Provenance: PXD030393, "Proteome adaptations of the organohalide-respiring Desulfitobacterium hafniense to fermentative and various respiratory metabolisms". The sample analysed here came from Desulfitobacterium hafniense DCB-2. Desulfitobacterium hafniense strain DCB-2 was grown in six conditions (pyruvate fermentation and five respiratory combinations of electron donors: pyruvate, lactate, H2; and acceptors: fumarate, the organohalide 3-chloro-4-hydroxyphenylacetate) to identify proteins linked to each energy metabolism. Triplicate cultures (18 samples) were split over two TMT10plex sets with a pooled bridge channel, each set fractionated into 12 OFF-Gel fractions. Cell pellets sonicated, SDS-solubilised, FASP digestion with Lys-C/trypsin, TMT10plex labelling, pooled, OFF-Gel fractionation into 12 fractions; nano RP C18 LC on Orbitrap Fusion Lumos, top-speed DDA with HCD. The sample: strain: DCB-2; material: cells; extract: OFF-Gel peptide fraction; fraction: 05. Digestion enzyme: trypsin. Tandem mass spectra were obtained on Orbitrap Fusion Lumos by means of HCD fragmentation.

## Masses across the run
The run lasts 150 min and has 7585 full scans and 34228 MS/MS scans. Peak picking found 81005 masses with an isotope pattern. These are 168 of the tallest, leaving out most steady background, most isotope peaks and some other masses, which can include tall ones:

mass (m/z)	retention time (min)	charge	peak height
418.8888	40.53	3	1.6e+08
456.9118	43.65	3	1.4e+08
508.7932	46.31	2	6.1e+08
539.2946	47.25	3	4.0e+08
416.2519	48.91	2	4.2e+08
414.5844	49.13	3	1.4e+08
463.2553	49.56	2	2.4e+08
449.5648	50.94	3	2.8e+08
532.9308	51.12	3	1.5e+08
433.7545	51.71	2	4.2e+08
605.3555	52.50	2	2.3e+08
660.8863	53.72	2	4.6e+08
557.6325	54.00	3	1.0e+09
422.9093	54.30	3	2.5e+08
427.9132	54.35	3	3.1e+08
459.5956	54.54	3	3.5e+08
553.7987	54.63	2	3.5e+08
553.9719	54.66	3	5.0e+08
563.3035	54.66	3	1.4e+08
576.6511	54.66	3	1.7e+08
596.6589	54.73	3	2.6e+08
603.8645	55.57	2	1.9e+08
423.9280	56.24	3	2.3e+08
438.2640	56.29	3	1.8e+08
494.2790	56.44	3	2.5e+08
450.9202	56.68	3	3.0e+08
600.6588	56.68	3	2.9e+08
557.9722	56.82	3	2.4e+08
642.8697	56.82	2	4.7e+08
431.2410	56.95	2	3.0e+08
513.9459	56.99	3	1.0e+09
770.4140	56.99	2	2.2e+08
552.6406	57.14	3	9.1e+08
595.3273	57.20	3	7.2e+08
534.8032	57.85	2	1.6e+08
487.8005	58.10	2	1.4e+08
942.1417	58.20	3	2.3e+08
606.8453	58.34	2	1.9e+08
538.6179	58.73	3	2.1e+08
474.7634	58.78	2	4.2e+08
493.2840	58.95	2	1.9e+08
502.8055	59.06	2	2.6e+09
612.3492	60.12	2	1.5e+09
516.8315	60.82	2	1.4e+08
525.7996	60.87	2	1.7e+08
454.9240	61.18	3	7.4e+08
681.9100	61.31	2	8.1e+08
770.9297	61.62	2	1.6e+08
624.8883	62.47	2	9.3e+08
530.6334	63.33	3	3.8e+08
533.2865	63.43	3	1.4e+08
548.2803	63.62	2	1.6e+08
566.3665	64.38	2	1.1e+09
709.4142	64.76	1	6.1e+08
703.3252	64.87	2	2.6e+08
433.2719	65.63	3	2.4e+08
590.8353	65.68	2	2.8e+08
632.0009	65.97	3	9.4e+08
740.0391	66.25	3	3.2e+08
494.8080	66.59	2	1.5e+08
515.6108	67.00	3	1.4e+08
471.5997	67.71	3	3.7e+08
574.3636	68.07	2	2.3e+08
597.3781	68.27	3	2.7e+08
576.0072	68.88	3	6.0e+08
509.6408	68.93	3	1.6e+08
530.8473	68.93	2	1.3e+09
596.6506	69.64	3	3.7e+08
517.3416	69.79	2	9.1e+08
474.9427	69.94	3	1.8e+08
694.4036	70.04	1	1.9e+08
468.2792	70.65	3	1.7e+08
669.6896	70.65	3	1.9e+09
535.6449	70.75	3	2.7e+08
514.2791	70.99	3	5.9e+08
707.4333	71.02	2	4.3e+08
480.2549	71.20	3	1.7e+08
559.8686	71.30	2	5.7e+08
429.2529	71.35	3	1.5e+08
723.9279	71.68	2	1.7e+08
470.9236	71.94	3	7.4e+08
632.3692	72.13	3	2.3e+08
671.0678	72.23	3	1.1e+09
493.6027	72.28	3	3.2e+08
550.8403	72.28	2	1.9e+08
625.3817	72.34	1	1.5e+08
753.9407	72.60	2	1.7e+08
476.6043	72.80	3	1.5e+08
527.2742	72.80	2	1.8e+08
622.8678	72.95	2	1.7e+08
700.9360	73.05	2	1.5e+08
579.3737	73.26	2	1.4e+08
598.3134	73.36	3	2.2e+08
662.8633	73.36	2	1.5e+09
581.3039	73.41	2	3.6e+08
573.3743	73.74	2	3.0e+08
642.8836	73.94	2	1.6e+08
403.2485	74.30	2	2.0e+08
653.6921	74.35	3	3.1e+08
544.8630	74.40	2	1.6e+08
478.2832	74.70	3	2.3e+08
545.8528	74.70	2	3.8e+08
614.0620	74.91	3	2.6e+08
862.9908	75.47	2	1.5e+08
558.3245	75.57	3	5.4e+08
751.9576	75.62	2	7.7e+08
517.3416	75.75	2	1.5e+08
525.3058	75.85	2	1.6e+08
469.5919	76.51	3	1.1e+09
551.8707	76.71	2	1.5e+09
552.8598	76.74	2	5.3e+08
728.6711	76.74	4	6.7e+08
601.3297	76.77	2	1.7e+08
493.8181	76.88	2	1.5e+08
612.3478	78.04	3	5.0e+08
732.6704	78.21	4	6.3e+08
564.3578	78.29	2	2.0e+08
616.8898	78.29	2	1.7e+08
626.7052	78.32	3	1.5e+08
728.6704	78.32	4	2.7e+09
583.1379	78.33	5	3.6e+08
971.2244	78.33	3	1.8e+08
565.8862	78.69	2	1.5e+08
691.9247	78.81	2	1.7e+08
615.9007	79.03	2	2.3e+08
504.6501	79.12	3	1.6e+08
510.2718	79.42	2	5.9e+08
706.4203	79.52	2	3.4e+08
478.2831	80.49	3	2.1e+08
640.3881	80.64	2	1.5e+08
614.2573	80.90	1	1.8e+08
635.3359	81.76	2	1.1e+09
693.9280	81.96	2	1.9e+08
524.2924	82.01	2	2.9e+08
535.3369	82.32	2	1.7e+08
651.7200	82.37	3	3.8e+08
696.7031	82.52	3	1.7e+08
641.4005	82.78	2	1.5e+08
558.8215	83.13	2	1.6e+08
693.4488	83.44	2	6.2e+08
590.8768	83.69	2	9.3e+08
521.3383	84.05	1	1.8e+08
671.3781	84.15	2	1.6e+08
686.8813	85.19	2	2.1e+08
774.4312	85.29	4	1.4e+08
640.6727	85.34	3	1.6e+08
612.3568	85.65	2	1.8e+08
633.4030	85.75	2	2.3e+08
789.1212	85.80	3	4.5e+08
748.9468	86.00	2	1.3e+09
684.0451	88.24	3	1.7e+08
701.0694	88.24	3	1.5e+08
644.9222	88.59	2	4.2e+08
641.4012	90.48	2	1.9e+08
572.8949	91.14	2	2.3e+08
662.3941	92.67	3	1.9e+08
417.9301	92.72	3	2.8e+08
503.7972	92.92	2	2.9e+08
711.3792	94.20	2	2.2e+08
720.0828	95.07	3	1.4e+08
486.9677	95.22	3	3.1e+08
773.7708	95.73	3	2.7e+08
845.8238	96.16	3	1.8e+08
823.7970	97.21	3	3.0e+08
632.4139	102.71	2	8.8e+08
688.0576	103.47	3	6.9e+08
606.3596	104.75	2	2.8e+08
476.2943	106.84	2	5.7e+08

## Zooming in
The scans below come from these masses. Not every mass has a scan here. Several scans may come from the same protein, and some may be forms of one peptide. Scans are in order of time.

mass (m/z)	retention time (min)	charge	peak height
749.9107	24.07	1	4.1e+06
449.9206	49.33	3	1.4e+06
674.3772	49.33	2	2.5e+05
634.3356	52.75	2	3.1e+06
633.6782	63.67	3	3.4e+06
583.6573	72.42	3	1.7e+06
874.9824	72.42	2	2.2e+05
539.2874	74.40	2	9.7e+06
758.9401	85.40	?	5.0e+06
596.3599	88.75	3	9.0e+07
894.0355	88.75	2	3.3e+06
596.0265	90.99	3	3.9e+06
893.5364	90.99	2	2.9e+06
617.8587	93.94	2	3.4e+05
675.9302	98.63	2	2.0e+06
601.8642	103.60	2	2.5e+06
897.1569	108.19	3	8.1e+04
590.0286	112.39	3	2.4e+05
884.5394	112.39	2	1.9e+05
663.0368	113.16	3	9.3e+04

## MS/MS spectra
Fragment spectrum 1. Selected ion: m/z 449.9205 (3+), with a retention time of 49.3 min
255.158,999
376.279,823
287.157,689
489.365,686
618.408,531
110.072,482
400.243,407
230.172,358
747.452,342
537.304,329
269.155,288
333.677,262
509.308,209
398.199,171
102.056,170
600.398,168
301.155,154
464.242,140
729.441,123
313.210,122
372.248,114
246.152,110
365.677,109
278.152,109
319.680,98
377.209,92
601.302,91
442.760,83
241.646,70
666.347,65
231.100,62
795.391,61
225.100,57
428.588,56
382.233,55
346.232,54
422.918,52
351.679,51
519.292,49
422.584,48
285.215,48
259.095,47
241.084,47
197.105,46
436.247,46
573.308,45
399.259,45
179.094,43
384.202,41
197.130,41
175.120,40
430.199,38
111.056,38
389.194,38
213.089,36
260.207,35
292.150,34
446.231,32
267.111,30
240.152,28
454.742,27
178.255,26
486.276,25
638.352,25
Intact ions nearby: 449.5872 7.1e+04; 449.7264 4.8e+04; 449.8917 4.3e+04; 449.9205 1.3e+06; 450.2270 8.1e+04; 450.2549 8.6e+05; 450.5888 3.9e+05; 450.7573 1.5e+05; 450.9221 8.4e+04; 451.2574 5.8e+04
Call: [+229.1629]-M[+15.9949]SHEELK[+229.1629] 0.99
Protein: Flagellar biosynthetic protein FlhB (flhB, B8FTQ2)
Fragment ions:
376.279 → y1
489.365 → y2
618.408 → y3
747.452 → y4
442.760 → y5^2
486.276 → y6^2
377.209 → b1
464.242 → b2
601.302 → b3
301.155 → b3^2
365.677 → b4^2
430.199 → b5^2
600.398 → y3-H2O
729.441 → y4-H2O
400.243 → b2-CH4SO
446.231 → b2-H2O
537.304 → b3-CH4SO
292.150 → b3-H2O^2
666.347 → b4-CH4SO
795.391 → b5-CH4SO
436.247 → a2
573.308 → a3
428.588 → parent-CH4SO^3
197.105 → internal SH-CO
225.100 → internal SH
231.100 → internal EE-CO
241.084 → internal EE-H2O
259.095 → internal EE
267.111 → internal HE
102.056 → imm E
110.072 → imm H
230.172 → intact tag

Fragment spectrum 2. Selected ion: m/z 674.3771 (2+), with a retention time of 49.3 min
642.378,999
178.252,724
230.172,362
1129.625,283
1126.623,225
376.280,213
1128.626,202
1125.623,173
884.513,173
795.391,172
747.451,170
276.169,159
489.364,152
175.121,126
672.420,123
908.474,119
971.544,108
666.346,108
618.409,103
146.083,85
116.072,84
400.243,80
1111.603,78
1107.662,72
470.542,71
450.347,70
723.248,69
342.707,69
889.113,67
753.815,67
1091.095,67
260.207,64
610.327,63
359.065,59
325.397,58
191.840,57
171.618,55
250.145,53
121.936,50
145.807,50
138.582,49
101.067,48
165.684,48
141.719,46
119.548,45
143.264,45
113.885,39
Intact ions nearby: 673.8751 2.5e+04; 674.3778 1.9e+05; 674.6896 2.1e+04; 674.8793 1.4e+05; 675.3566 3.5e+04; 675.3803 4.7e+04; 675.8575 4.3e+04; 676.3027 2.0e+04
Same neutral mass as scan 1, at another charge and at about the same time. The peaks in common include scan 1's y1, y2, y3 and y4.
Call: [+229.1629]-M[+15.9949]SHEELK[+229.1629] 0.90
Protein: Flagellar biosynthetic protein FlhB (flhB, B8FTQ2)
Fragment ions:
376.280 → y1
489.364 → y2
618.409 → y3
747.451 → y4
884.513 → y5
971.544 → y6
400.243 → b2-CH4SO
666.346 → b4-CH4SO
795.391 → b5-CH4SO
908.474 → b6-CH4SO
642.378 → parent-CH4SO^2
230.172 → intact tag

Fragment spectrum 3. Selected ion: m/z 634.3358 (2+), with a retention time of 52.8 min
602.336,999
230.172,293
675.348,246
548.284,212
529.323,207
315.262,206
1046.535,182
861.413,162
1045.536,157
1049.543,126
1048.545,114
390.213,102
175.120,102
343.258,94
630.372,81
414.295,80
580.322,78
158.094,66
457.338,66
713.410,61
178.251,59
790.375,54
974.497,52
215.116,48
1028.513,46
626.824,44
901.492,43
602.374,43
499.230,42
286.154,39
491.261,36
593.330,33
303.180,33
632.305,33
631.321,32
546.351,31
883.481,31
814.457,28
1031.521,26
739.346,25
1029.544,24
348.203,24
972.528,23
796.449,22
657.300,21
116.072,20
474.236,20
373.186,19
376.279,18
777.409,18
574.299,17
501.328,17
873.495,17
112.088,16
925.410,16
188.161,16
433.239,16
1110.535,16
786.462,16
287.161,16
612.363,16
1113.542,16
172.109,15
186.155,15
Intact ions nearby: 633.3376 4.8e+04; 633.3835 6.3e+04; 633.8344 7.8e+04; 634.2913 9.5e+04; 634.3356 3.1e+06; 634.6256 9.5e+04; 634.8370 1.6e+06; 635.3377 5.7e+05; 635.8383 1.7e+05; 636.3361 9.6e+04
Call: [+229.1629]-IADTM[+15.9949]TSAGR 0.99
Protein: ATPase (Dhaf_4450, B8FVQ3)
Fragment ions:
175.120 → y1
303.180 → y3
390.213 → y4
491.261 → y5
739.346 → y7
925.410 → y9
343.258 → b1
414.295 → b2
529.323 → b3
630.372 → b4
777.409 → b5
158.094 → y1-NH3
215.116 → y2-NH3
286.154 → y3-NH3
373.186 → y4-NH3
474.236 → y5-NH3
574.299 → y6-CH4SO
675.348 → y7-CH4SO
790.375 → y8-CH4SO
861.413 → y9-CH4SO
612.363 → b4-H2O
713.410 → b5-CH4SO
814.457 → b6-CH4SO
901.492 → b7-CH4SO
972.528 → b8-CH4SO
1029.544 → b9-CH4SO
315.262 → a1
501.328 → a3
602.374 → a4
602.336 → parent-CH4SO^2
112.088 → imm R-NH3
230.172 → intact tag

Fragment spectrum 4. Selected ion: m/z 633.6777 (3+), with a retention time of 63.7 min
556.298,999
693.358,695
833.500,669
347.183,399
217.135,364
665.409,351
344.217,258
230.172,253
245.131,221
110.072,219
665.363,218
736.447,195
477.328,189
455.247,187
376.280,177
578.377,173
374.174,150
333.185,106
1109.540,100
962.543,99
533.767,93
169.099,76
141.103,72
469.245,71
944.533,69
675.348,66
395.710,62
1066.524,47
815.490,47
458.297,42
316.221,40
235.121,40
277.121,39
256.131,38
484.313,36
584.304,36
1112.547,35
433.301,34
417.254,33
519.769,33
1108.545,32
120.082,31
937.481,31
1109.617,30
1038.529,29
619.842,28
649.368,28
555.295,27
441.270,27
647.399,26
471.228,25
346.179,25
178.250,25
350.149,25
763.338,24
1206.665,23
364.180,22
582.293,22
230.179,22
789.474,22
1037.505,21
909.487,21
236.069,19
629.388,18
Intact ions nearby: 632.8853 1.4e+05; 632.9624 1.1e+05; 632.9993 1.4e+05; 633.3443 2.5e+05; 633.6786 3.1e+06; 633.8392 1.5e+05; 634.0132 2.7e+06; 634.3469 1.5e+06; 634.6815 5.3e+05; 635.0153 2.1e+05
Call: [+229.1629]-NPDHPFEPASTTK[+229.1629] 0.99
Protein: Serine-type D-Ala-D-Ala carboxypeptidase (Dhaf_1647, B8FPG8)
Fragment ions:
376.280 → y1
477.328 → y2
578.377 → y3
665.409 → y4
736.447 → y5
833.500 → y6
417.254 → y6^2
962.543 → y7
1109.617 → y8
1206.665 → y9
344.217 → b1
441.270 → b2
556.298 → b3
693.358 → b4
347.183 → b4^2
395.710 → b5^2
937.481 → b6
469.245 → b6^2
1066.524 → b7
533.767 → b7^2
582.293 → b8^2
647.399 → y4-H2O
815.490 → y6-H2O
944.533 → y7-H2O
675.348 → b4-H2O
316.221 → a1
665.363 → a4
909.487 → a6
1038.529 → a7
141.103 → internal PA-CO
169.099 → internal PA
217.135 → internal PF-CO
235.121 → internal HP
245.131 → internal PF
256.131 → internal PAS
277.121 → internal FE
350.149 → internal PDH
374.174 → internal PFE
471.228 → internal PFEP
110.072 → imm H
120.082 → imm F
230.172 → intact tag

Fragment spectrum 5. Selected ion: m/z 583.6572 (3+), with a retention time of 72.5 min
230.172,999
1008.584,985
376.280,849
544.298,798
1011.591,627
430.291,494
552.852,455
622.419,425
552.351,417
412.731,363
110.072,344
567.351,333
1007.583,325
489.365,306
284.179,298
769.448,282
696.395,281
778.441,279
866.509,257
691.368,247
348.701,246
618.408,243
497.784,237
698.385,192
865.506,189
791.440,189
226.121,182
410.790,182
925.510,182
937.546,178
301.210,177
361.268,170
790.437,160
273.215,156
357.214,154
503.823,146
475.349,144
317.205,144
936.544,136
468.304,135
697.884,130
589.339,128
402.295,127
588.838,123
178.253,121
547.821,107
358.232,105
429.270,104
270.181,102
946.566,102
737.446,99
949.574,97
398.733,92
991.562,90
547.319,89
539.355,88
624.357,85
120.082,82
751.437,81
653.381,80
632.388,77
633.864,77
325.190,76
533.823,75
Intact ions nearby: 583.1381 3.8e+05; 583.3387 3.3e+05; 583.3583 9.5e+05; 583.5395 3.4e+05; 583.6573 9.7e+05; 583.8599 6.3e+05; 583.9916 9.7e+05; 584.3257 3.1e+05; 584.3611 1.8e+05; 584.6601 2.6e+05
Call: [+229.1629]-SIHEQFC[+57.0215]EIK[+229.1629] 0.99
Protein: Radical SAM core domain-containing protein (Dhaf_1335, B8G273)
Fragment ions:
376.280 → y1
489.365 → y2
618.408 → y3
778.441 → y4
925.510 → y5
317.205 → b1
430.291 → b2
567.351 → b3
284.179 → b3^2
696.395 → b4
348.701 → b4^2
412.731 → b5^2
402.295 → a2
539.355 → a3
110.072 → imm H
120.082 → imm F
230.172 → intact tag
Probable co-eluting peptide: [+229.1629]-AGADFVK[+229.1629] (2+, m/z 583.36): b2 358.232, b3 429.270, y2 475.349, b4 544.298, y3 622.419, b5 691.368, y4 737.446, b6 790.437, y6 865.506

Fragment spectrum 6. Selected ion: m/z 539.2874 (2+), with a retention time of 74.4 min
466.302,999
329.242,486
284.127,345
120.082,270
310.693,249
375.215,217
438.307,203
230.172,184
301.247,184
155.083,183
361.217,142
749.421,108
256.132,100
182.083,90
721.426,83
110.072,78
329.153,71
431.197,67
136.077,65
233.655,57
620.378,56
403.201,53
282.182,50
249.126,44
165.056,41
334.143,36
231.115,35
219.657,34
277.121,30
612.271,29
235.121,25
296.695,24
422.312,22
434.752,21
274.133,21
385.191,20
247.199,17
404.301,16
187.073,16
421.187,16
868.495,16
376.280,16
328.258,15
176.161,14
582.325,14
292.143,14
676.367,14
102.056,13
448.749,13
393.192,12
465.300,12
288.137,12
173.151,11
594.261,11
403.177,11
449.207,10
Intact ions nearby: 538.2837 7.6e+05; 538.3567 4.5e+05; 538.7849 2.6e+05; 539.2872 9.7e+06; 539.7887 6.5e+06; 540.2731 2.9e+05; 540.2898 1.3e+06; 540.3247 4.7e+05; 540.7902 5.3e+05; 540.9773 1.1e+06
Call: [+229.1629]-VHPGEFY 0.90
Protein: Aspartate--tRNA(Asp/Asn) ligase (aspS, B8FQR6)
Fragment ions:
182.083 → y1
329.153 → y2
612.271 → y5
329.242 → b1
466.302 → b2
620.378 → b4
310.693 → b4^2
749.421 → b5
375.215 → b5^2
448.749 → b6^2
594.261 → y5-H2O
301.247 → a1
438.307 → a2
721.426 → a5
155.083 → internal PG
187.073 → internal GE
235.121 → internal HP
249.126 → internal EF-CO
277.121 → internal EF
284.127 → internal PGE
292.143 → internal HPG
334.143 → internal GEF
421.187 → internal HPGE
431.197 → internal PGEF
102.056 → imm E
110.072 → imm H
120.082 → imm F
136.077 → imm Y
230.172 → intact tag

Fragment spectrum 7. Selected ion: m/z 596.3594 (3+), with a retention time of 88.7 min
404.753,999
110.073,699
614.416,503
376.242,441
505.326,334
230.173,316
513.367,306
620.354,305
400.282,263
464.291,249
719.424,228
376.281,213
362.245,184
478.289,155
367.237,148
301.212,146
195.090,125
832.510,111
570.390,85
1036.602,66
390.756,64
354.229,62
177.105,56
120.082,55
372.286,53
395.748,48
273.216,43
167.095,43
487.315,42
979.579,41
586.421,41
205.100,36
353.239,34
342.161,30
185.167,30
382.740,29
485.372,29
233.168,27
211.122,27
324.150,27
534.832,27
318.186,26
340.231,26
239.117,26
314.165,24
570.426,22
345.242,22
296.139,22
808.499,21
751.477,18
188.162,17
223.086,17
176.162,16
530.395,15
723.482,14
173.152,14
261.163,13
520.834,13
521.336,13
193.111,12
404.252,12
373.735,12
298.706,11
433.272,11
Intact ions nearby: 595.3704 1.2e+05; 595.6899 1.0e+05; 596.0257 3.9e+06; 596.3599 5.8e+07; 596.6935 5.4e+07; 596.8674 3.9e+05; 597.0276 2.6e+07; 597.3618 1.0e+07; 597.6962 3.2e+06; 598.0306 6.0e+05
Call: [+229.1629]-AVLTHGFLVDEK[+229.1629] 0.99
Protein: Isoleucine--tRNA ligase (ileS, B8FT35)
Fragment ions:
376.281 → y1
505.326 → y2
620.354 → y3
719.424 → y4
832.510 → y5
979.579 → y6
1036.602 → y7
301.212 → b1
400.282 → b2
513.367 → b3
614.416 → b4
751.477 → b5
376.242 → b5^2
808.499 → b6
404.753 → b6^2
478.289 → b7^2
534.832 → b8^2
487.315 → y2-H2O
367.237 → b5-H2O^2
395.748 → b6-H2O^2
273.216 → a1
372.286 → a2
485.372 → a3
586.421 → a4
723.482 → a5
167.095 → internal HG-CO
177.105 → internal GF-CO
195.090 → internal HG
205.100 → internal GF
211.122 → internal TH-CO
233.168 → internal FL-CO
239.117 → internal TH
261.163 → internal FL
296.139 → internal THG
318.186 → internal GFL
342.161 → internal HGF
110.073 → imm H
120.082 → imm F
230.173 → intact tag

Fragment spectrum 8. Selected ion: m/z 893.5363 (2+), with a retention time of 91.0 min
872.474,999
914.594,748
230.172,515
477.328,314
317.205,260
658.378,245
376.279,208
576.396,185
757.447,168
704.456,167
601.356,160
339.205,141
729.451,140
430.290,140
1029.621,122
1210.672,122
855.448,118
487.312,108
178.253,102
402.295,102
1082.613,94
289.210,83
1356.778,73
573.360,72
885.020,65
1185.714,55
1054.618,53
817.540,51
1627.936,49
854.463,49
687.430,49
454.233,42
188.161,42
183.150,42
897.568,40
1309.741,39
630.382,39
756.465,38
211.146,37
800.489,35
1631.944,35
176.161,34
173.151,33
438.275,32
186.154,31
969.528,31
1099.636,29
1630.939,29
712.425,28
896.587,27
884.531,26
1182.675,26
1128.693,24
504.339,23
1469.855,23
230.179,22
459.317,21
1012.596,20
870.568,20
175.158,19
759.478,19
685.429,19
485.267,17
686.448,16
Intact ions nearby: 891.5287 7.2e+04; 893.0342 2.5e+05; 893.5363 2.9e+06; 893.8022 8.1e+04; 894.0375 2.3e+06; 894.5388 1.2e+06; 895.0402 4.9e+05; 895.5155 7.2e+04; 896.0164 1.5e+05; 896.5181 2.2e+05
Call: [+229.1629]-SLGNGVDPLQVTK[+229.1629] 0.99
Protein: Isoleucine--tRNA ligase (ileS, B8FT35)
Fragment ions:
376.279 → y1
477.328 → y2
576.396 → y3
704.456 → y4
817.540 → y5
914.594 → y6
1029.621 → y7
1128.693 → y8
1185.714 → y9
1356.778 → y11
1469.855 → y12
317.205 → b1
430.290 → b2
487.312 → b3
601.356 → b4
658.378 → b5
757.447 → b6
872.474 → b7
969.528 → b8
1082.613 → b9
1210.672 → b10
1309.741 → b11
686.448 → y4-H2O
687.430 → y4-NH3
896.587 → y6-H2O
897.568 → y6-NH3
1012.596 → y7-NH3
854.463 → b7-H2O
855.448 → b7-NH3
289.210 → a1
402.295 → a2
459.317 → a3
573.360 → a4
630.382 → a5
729.451 → a6
1054.618 → a9
1182.675 → a10
884.531 → parent-H2O^2
885.020 → parent-NH3^2
183.150 → internal PL-CO
211.146 → internal PL
339.205 → internal PLQ
438.275 → internal PLQV
454.233 → internal DPLQ
230.172 → intact tag

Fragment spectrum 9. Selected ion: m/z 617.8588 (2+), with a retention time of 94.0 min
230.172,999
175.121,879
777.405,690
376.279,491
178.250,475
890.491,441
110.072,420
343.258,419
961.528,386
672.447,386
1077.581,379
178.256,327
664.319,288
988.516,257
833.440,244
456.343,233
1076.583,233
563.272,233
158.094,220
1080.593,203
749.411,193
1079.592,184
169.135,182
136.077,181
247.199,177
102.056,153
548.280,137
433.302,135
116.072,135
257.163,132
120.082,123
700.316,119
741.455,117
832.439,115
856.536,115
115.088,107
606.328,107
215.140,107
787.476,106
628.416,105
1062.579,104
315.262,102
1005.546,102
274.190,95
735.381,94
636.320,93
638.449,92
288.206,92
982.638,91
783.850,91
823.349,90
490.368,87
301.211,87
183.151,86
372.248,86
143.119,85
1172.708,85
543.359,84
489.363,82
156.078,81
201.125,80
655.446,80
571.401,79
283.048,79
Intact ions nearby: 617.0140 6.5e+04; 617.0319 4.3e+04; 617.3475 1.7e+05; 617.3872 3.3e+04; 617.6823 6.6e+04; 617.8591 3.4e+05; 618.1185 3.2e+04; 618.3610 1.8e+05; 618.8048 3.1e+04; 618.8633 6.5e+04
Call: [+229.1629]-W[+31.9898]DTLLAVR 0.90
Protein: Isoleucine--tRNA ligase (ileS, B8FT35)
Fragment ions:
175.121 → y1
274.190 → y2
571.401 → y5
672.447 → y6
787.476 → y7
563.272 → b2
664.319 → b3
777.405 → b4
890.491 → b5
961.528 → b6
158.094 → y1-NH3
257.163 → y2-NH3
636.320 → a3
749.411 → a4
230.172 → intact tag

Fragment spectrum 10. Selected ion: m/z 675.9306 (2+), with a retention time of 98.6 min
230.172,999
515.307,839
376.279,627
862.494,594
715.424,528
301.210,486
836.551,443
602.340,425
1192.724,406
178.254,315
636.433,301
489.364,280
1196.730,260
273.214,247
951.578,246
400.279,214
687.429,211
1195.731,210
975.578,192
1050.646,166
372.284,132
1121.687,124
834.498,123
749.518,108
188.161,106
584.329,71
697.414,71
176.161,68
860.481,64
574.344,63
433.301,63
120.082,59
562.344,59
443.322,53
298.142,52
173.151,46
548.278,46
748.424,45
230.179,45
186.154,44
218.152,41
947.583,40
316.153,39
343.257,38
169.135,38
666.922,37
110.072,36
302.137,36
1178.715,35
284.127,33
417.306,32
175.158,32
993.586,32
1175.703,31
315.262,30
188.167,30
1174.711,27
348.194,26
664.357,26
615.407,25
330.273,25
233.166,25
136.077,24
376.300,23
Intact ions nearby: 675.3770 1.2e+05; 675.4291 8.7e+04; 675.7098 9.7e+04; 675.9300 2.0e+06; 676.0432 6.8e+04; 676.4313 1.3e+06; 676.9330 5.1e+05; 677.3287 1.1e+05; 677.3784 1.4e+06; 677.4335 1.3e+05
Call: [+229.1629]-AVDSLFIK[+229.1629] 0.99
Protein: ATPase (Dhaf_4450, B8FVQ3)
Fragment ions:
376.279 → y1
489.364 → y2
636.433 → y3
749.518 → y4
836.551 → y5
951.578 → y6
1050.646 → y7
301.210 → b1
400.279 → b2
515.307 → b3
602.340 → b4
715.424 → b5
862.494 → b6
975.578 → b7
584.329 → b4-H2O
697.414 → b5-H2O
273.214 → a1
372.284 → a2
574.344 → a4
687.429 → a5
834.498 → a6
947.583 → a7
666.922 → parent-H2O^2
284.127 → internal VDS-H2O
298.142 → internal DSL-H2O
302.137 → internal VDS
316.153 → internal DSL
348.194 → internal SLF
120.082 → imm F
230.172 → intact tag

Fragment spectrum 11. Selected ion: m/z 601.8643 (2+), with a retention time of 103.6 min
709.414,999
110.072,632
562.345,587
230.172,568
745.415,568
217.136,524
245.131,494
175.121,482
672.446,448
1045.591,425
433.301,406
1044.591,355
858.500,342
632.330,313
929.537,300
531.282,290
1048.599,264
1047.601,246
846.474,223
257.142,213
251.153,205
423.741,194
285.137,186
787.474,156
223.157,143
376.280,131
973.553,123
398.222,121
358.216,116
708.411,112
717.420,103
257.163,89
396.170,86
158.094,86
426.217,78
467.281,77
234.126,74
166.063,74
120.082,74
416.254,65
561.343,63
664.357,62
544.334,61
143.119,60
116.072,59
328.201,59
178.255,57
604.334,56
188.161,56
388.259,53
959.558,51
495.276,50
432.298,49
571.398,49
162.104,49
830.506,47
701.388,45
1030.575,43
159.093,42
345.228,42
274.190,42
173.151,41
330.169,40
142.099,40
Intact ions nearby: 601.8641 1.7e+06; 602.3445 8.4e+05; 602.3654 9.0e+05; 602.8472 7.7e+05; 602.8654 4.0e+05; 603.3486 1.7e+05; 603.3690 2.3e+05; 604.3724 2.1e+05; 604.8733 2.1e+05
Compared with scan 9, this peptide measures about 31.99 Da lighter. Shared peaks include that scan's y1, y2, y5, y6 and y7. Moved by the same mass: scan 9's b2 to 531.282, b3 to 632.330, b4 to 745.415, b5 to 858.500, b6 to 929.537.
Call: [+229.1629]-WDTLLAVR 0.99
Protein: Isoleucine--tRNA ligase (ileS, B8FT35)
Fragment ions:
175.121 → y1
274.190 → y2
345.228 → y3
571.398 → y5
672.446 → y6
787.474 → y7
416.254 → b1
531.282 → b2
632.330 → b3
745.415 → b4
858.500 → b5
929.537 → b6
158.094 → y1-NH3
257.163 → y2-NH3
328.201 → y3-NH3
388.259 → a1
604.334 → a3
717.420 → a4
830.506 → a5
330.169 → internal DTL
159.093 → imm W
230.172 → intact tag

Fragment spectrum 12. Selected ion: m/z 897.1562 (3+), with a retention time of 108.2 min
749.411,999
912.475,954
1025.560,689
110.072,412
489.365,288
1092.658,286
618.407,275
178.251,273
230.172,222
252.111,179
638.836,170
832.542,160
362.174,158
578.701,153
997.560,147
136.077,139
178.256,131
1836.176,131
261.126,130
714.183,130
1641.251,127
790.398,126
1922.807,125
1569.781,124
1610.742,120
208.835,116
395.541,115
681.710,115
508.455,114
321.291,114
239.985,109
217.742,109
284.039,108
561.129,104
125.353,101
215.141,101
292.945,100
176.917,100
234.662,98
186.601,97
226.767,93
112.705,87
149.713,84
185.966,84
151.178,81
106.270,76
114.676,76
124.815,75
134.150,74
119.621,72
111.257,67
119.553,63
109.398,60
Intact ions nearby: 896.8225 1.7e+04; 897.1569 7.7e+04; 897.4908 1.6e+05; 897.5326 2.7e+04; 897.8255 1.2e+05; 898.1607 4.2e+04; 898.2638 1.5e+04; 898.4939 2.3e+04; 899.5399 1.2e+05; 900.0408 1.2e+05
Call: [+229.1629]-LYQDYIHNSSFPYTLELK[+229.1629] 0.90
Protein: ATPase (Dhaf_4450, B8FVQ3)
Fragment ions:
489.365 → y2
618.407 → y3
832.542 → y5
1092.658 → y7
749.411 → b4
912.475 → b5
1025.560 → b6
638.836 → b8^2
790.398 → b11-H2O^2
997.560 → a6
215.141 → internal TL
252.111 → internal HN
261.126 → internal PY
362.174 → internal PYT
110.072 → imm H
136.077 → imm Y
230.172 → intact tag

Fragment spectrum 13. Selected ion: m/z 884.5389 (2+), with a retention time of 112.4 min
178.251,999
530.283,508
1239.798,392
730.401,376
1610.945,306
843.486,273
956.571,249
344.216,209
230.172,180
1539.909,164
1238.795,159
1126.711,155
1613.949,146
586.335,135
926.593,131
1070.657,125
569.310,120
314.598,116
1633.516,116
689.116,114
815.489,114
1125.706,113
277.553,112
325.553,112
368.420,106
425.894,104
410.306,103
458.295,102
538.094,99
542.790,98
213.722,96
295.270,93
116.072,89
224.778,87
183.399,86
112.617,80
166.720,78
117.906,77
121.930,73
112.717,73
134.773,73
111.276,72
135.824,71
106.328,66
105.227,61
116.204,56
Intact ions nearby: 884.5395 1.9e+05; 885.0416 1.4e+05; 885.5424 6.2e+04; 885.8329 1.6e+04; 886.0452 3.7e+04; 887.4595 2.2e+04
Call: [+229.1629]-NADLSIIILPGVGTR 0.99
Protein: 4-hydroxy-2-oxovalerate aldolase (Dhaf_1245, B8G187)
Fragment ions:
586.335 → y6
1125.706 → y11
1238.795 → y12
344.216 → b1
530.283 → b3
730.401 → b5
843.486 → b6
956.571 → b7
569.310 → y6-NH3
815.489 → a6
230.172 → intact tag
1126.711 → y11 isotope

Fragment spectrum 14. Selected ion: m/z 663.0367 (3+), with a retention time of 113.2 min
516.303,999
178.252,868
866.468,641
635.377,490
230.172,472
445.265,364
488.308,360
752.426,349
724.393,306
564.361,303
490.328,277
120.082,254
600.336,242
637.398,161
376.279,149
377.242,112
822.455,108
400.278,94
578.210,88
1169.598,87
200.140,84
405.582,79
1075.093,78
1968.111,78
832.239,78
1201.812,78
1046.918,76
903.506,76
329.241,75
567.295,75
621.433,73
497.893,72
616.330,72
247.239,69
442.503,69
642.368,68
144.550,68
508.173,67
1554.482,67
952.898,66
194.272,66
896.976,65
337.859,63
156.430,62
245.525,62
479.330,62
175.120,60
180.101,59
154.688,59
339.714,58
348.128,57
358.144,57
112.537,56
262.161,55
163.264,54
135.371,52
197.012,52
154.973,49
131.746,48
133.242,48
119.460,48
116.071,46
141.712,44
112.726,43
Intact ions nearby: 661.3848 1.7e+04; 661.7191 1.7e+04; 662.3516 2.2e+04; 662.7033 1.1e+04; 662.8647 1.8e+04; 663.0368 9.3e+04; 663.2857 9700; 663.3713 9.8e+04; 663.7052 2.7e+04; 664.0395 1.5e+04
Call: [+229.1629]-FLFDNIGNLC[+57.0215]STK[+229.1629] 0.99
Protein: ATPase (Dhaf_4450, B8FVQ3)
Fragment ions:
376.279 → y1
564.361 → y3
724.393 → y4
377.242 → b1
490.328 → b2
637.398 → b3
752.426 → b4
866.468 → b5
120.082 → imm F
230.172 → intact tag

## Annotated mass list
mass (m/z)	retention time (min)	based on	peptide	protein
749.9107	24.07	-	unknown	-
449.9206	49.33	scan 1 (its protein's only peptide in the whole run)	[+229.1629]-M[+15.9949]SHEELK[+229.1629]	flhB (rests on one peptide)
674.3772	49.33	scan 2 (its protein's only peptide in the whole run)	[+229.1629]-M[+15.9949]SHEELK[+229.1629]	flhB (rests on one peptide)
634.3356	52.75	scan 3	[+229.1629]-IADTM[+15.9949]TSAGR	ATPase (B8FVQ3)
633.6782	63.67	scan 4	[+229.1629]-NPDHPFEPASTTK[+229.1629]	Serine-type D-Ala-D-Ala carboxypeptidase (B8FPG8)
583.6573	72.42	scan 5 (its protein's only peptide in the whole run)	[+229.1629]-SIHEQFC[+57.0215]EIK[+229.1629]	Radical SAM core domain-containing protein (B8G273) (rests on one peptide)
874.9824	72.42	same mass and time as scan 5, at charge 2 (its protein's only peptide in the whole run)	[+229.1629]-SIHEQFC[+57.0215]EIK[+229.1629]	Radical SAM core domain-containing protein (B8G273) (rests on one peptide)
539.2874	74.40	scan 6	[+229.1629]-VHPGEFY	aspS
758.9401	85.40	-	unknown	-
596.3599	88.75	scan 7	[+229.1629]-AVLTHGFLVDEK[+229.1629]	ileS
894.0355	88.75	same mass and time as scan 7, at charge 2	[+229.1629]-AVLTHGFLVDEK[+229.1629]	ileS
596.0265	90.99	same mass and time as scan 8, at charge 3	[+229.1629]-SLGNGVDPLQVTK[+229.1629]	ileS
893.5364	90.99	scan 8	[+229.1629]-SLGNGVDPLQVTK[+229.1629]	ileS
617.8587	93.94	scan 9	[+229.1629]-W[+31.9898]DTLLAVR	ileS
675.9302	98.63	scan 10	[+229.1629]-AVDSLFIK[+229.1629]	ATPase (B8FVQ3)
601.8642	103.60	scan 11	[+229.1629]-WDTLLAVR	ileS
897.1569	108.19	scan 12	[+229.1629]-LYQDYIHNSSFPYTLELK[+229.1629]	ATPase (B8FVQ3)
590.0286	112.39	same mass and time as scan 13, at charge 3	[+229.1629]-NADLSIIILPGVGTR	Dhaf_1245
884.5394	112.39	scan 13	[+229.1629]-NADLSIIILPGVGTR	Dhaf_1245
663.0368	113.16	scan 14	[+229.1629]-FLFDNIGNLC[+57.0215]STK[+229.1629]	ATPase (B8FVQ3)

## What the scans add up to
- Scans 3, 10, 12 and 14: 4 peptides of ATPase (Dhaf_4450, B8FVQ3). These scans cover residues 101-108, 161-178, 217-229 and 231-240 of its 398 residues.
- Scans 7, 8, 9 and 11: 3 peptides of Isoleucine--tRNA ligase (ileS, B8FT35). These scans cover residues 580-591, 598-610 and 800-807 of its 922 residues.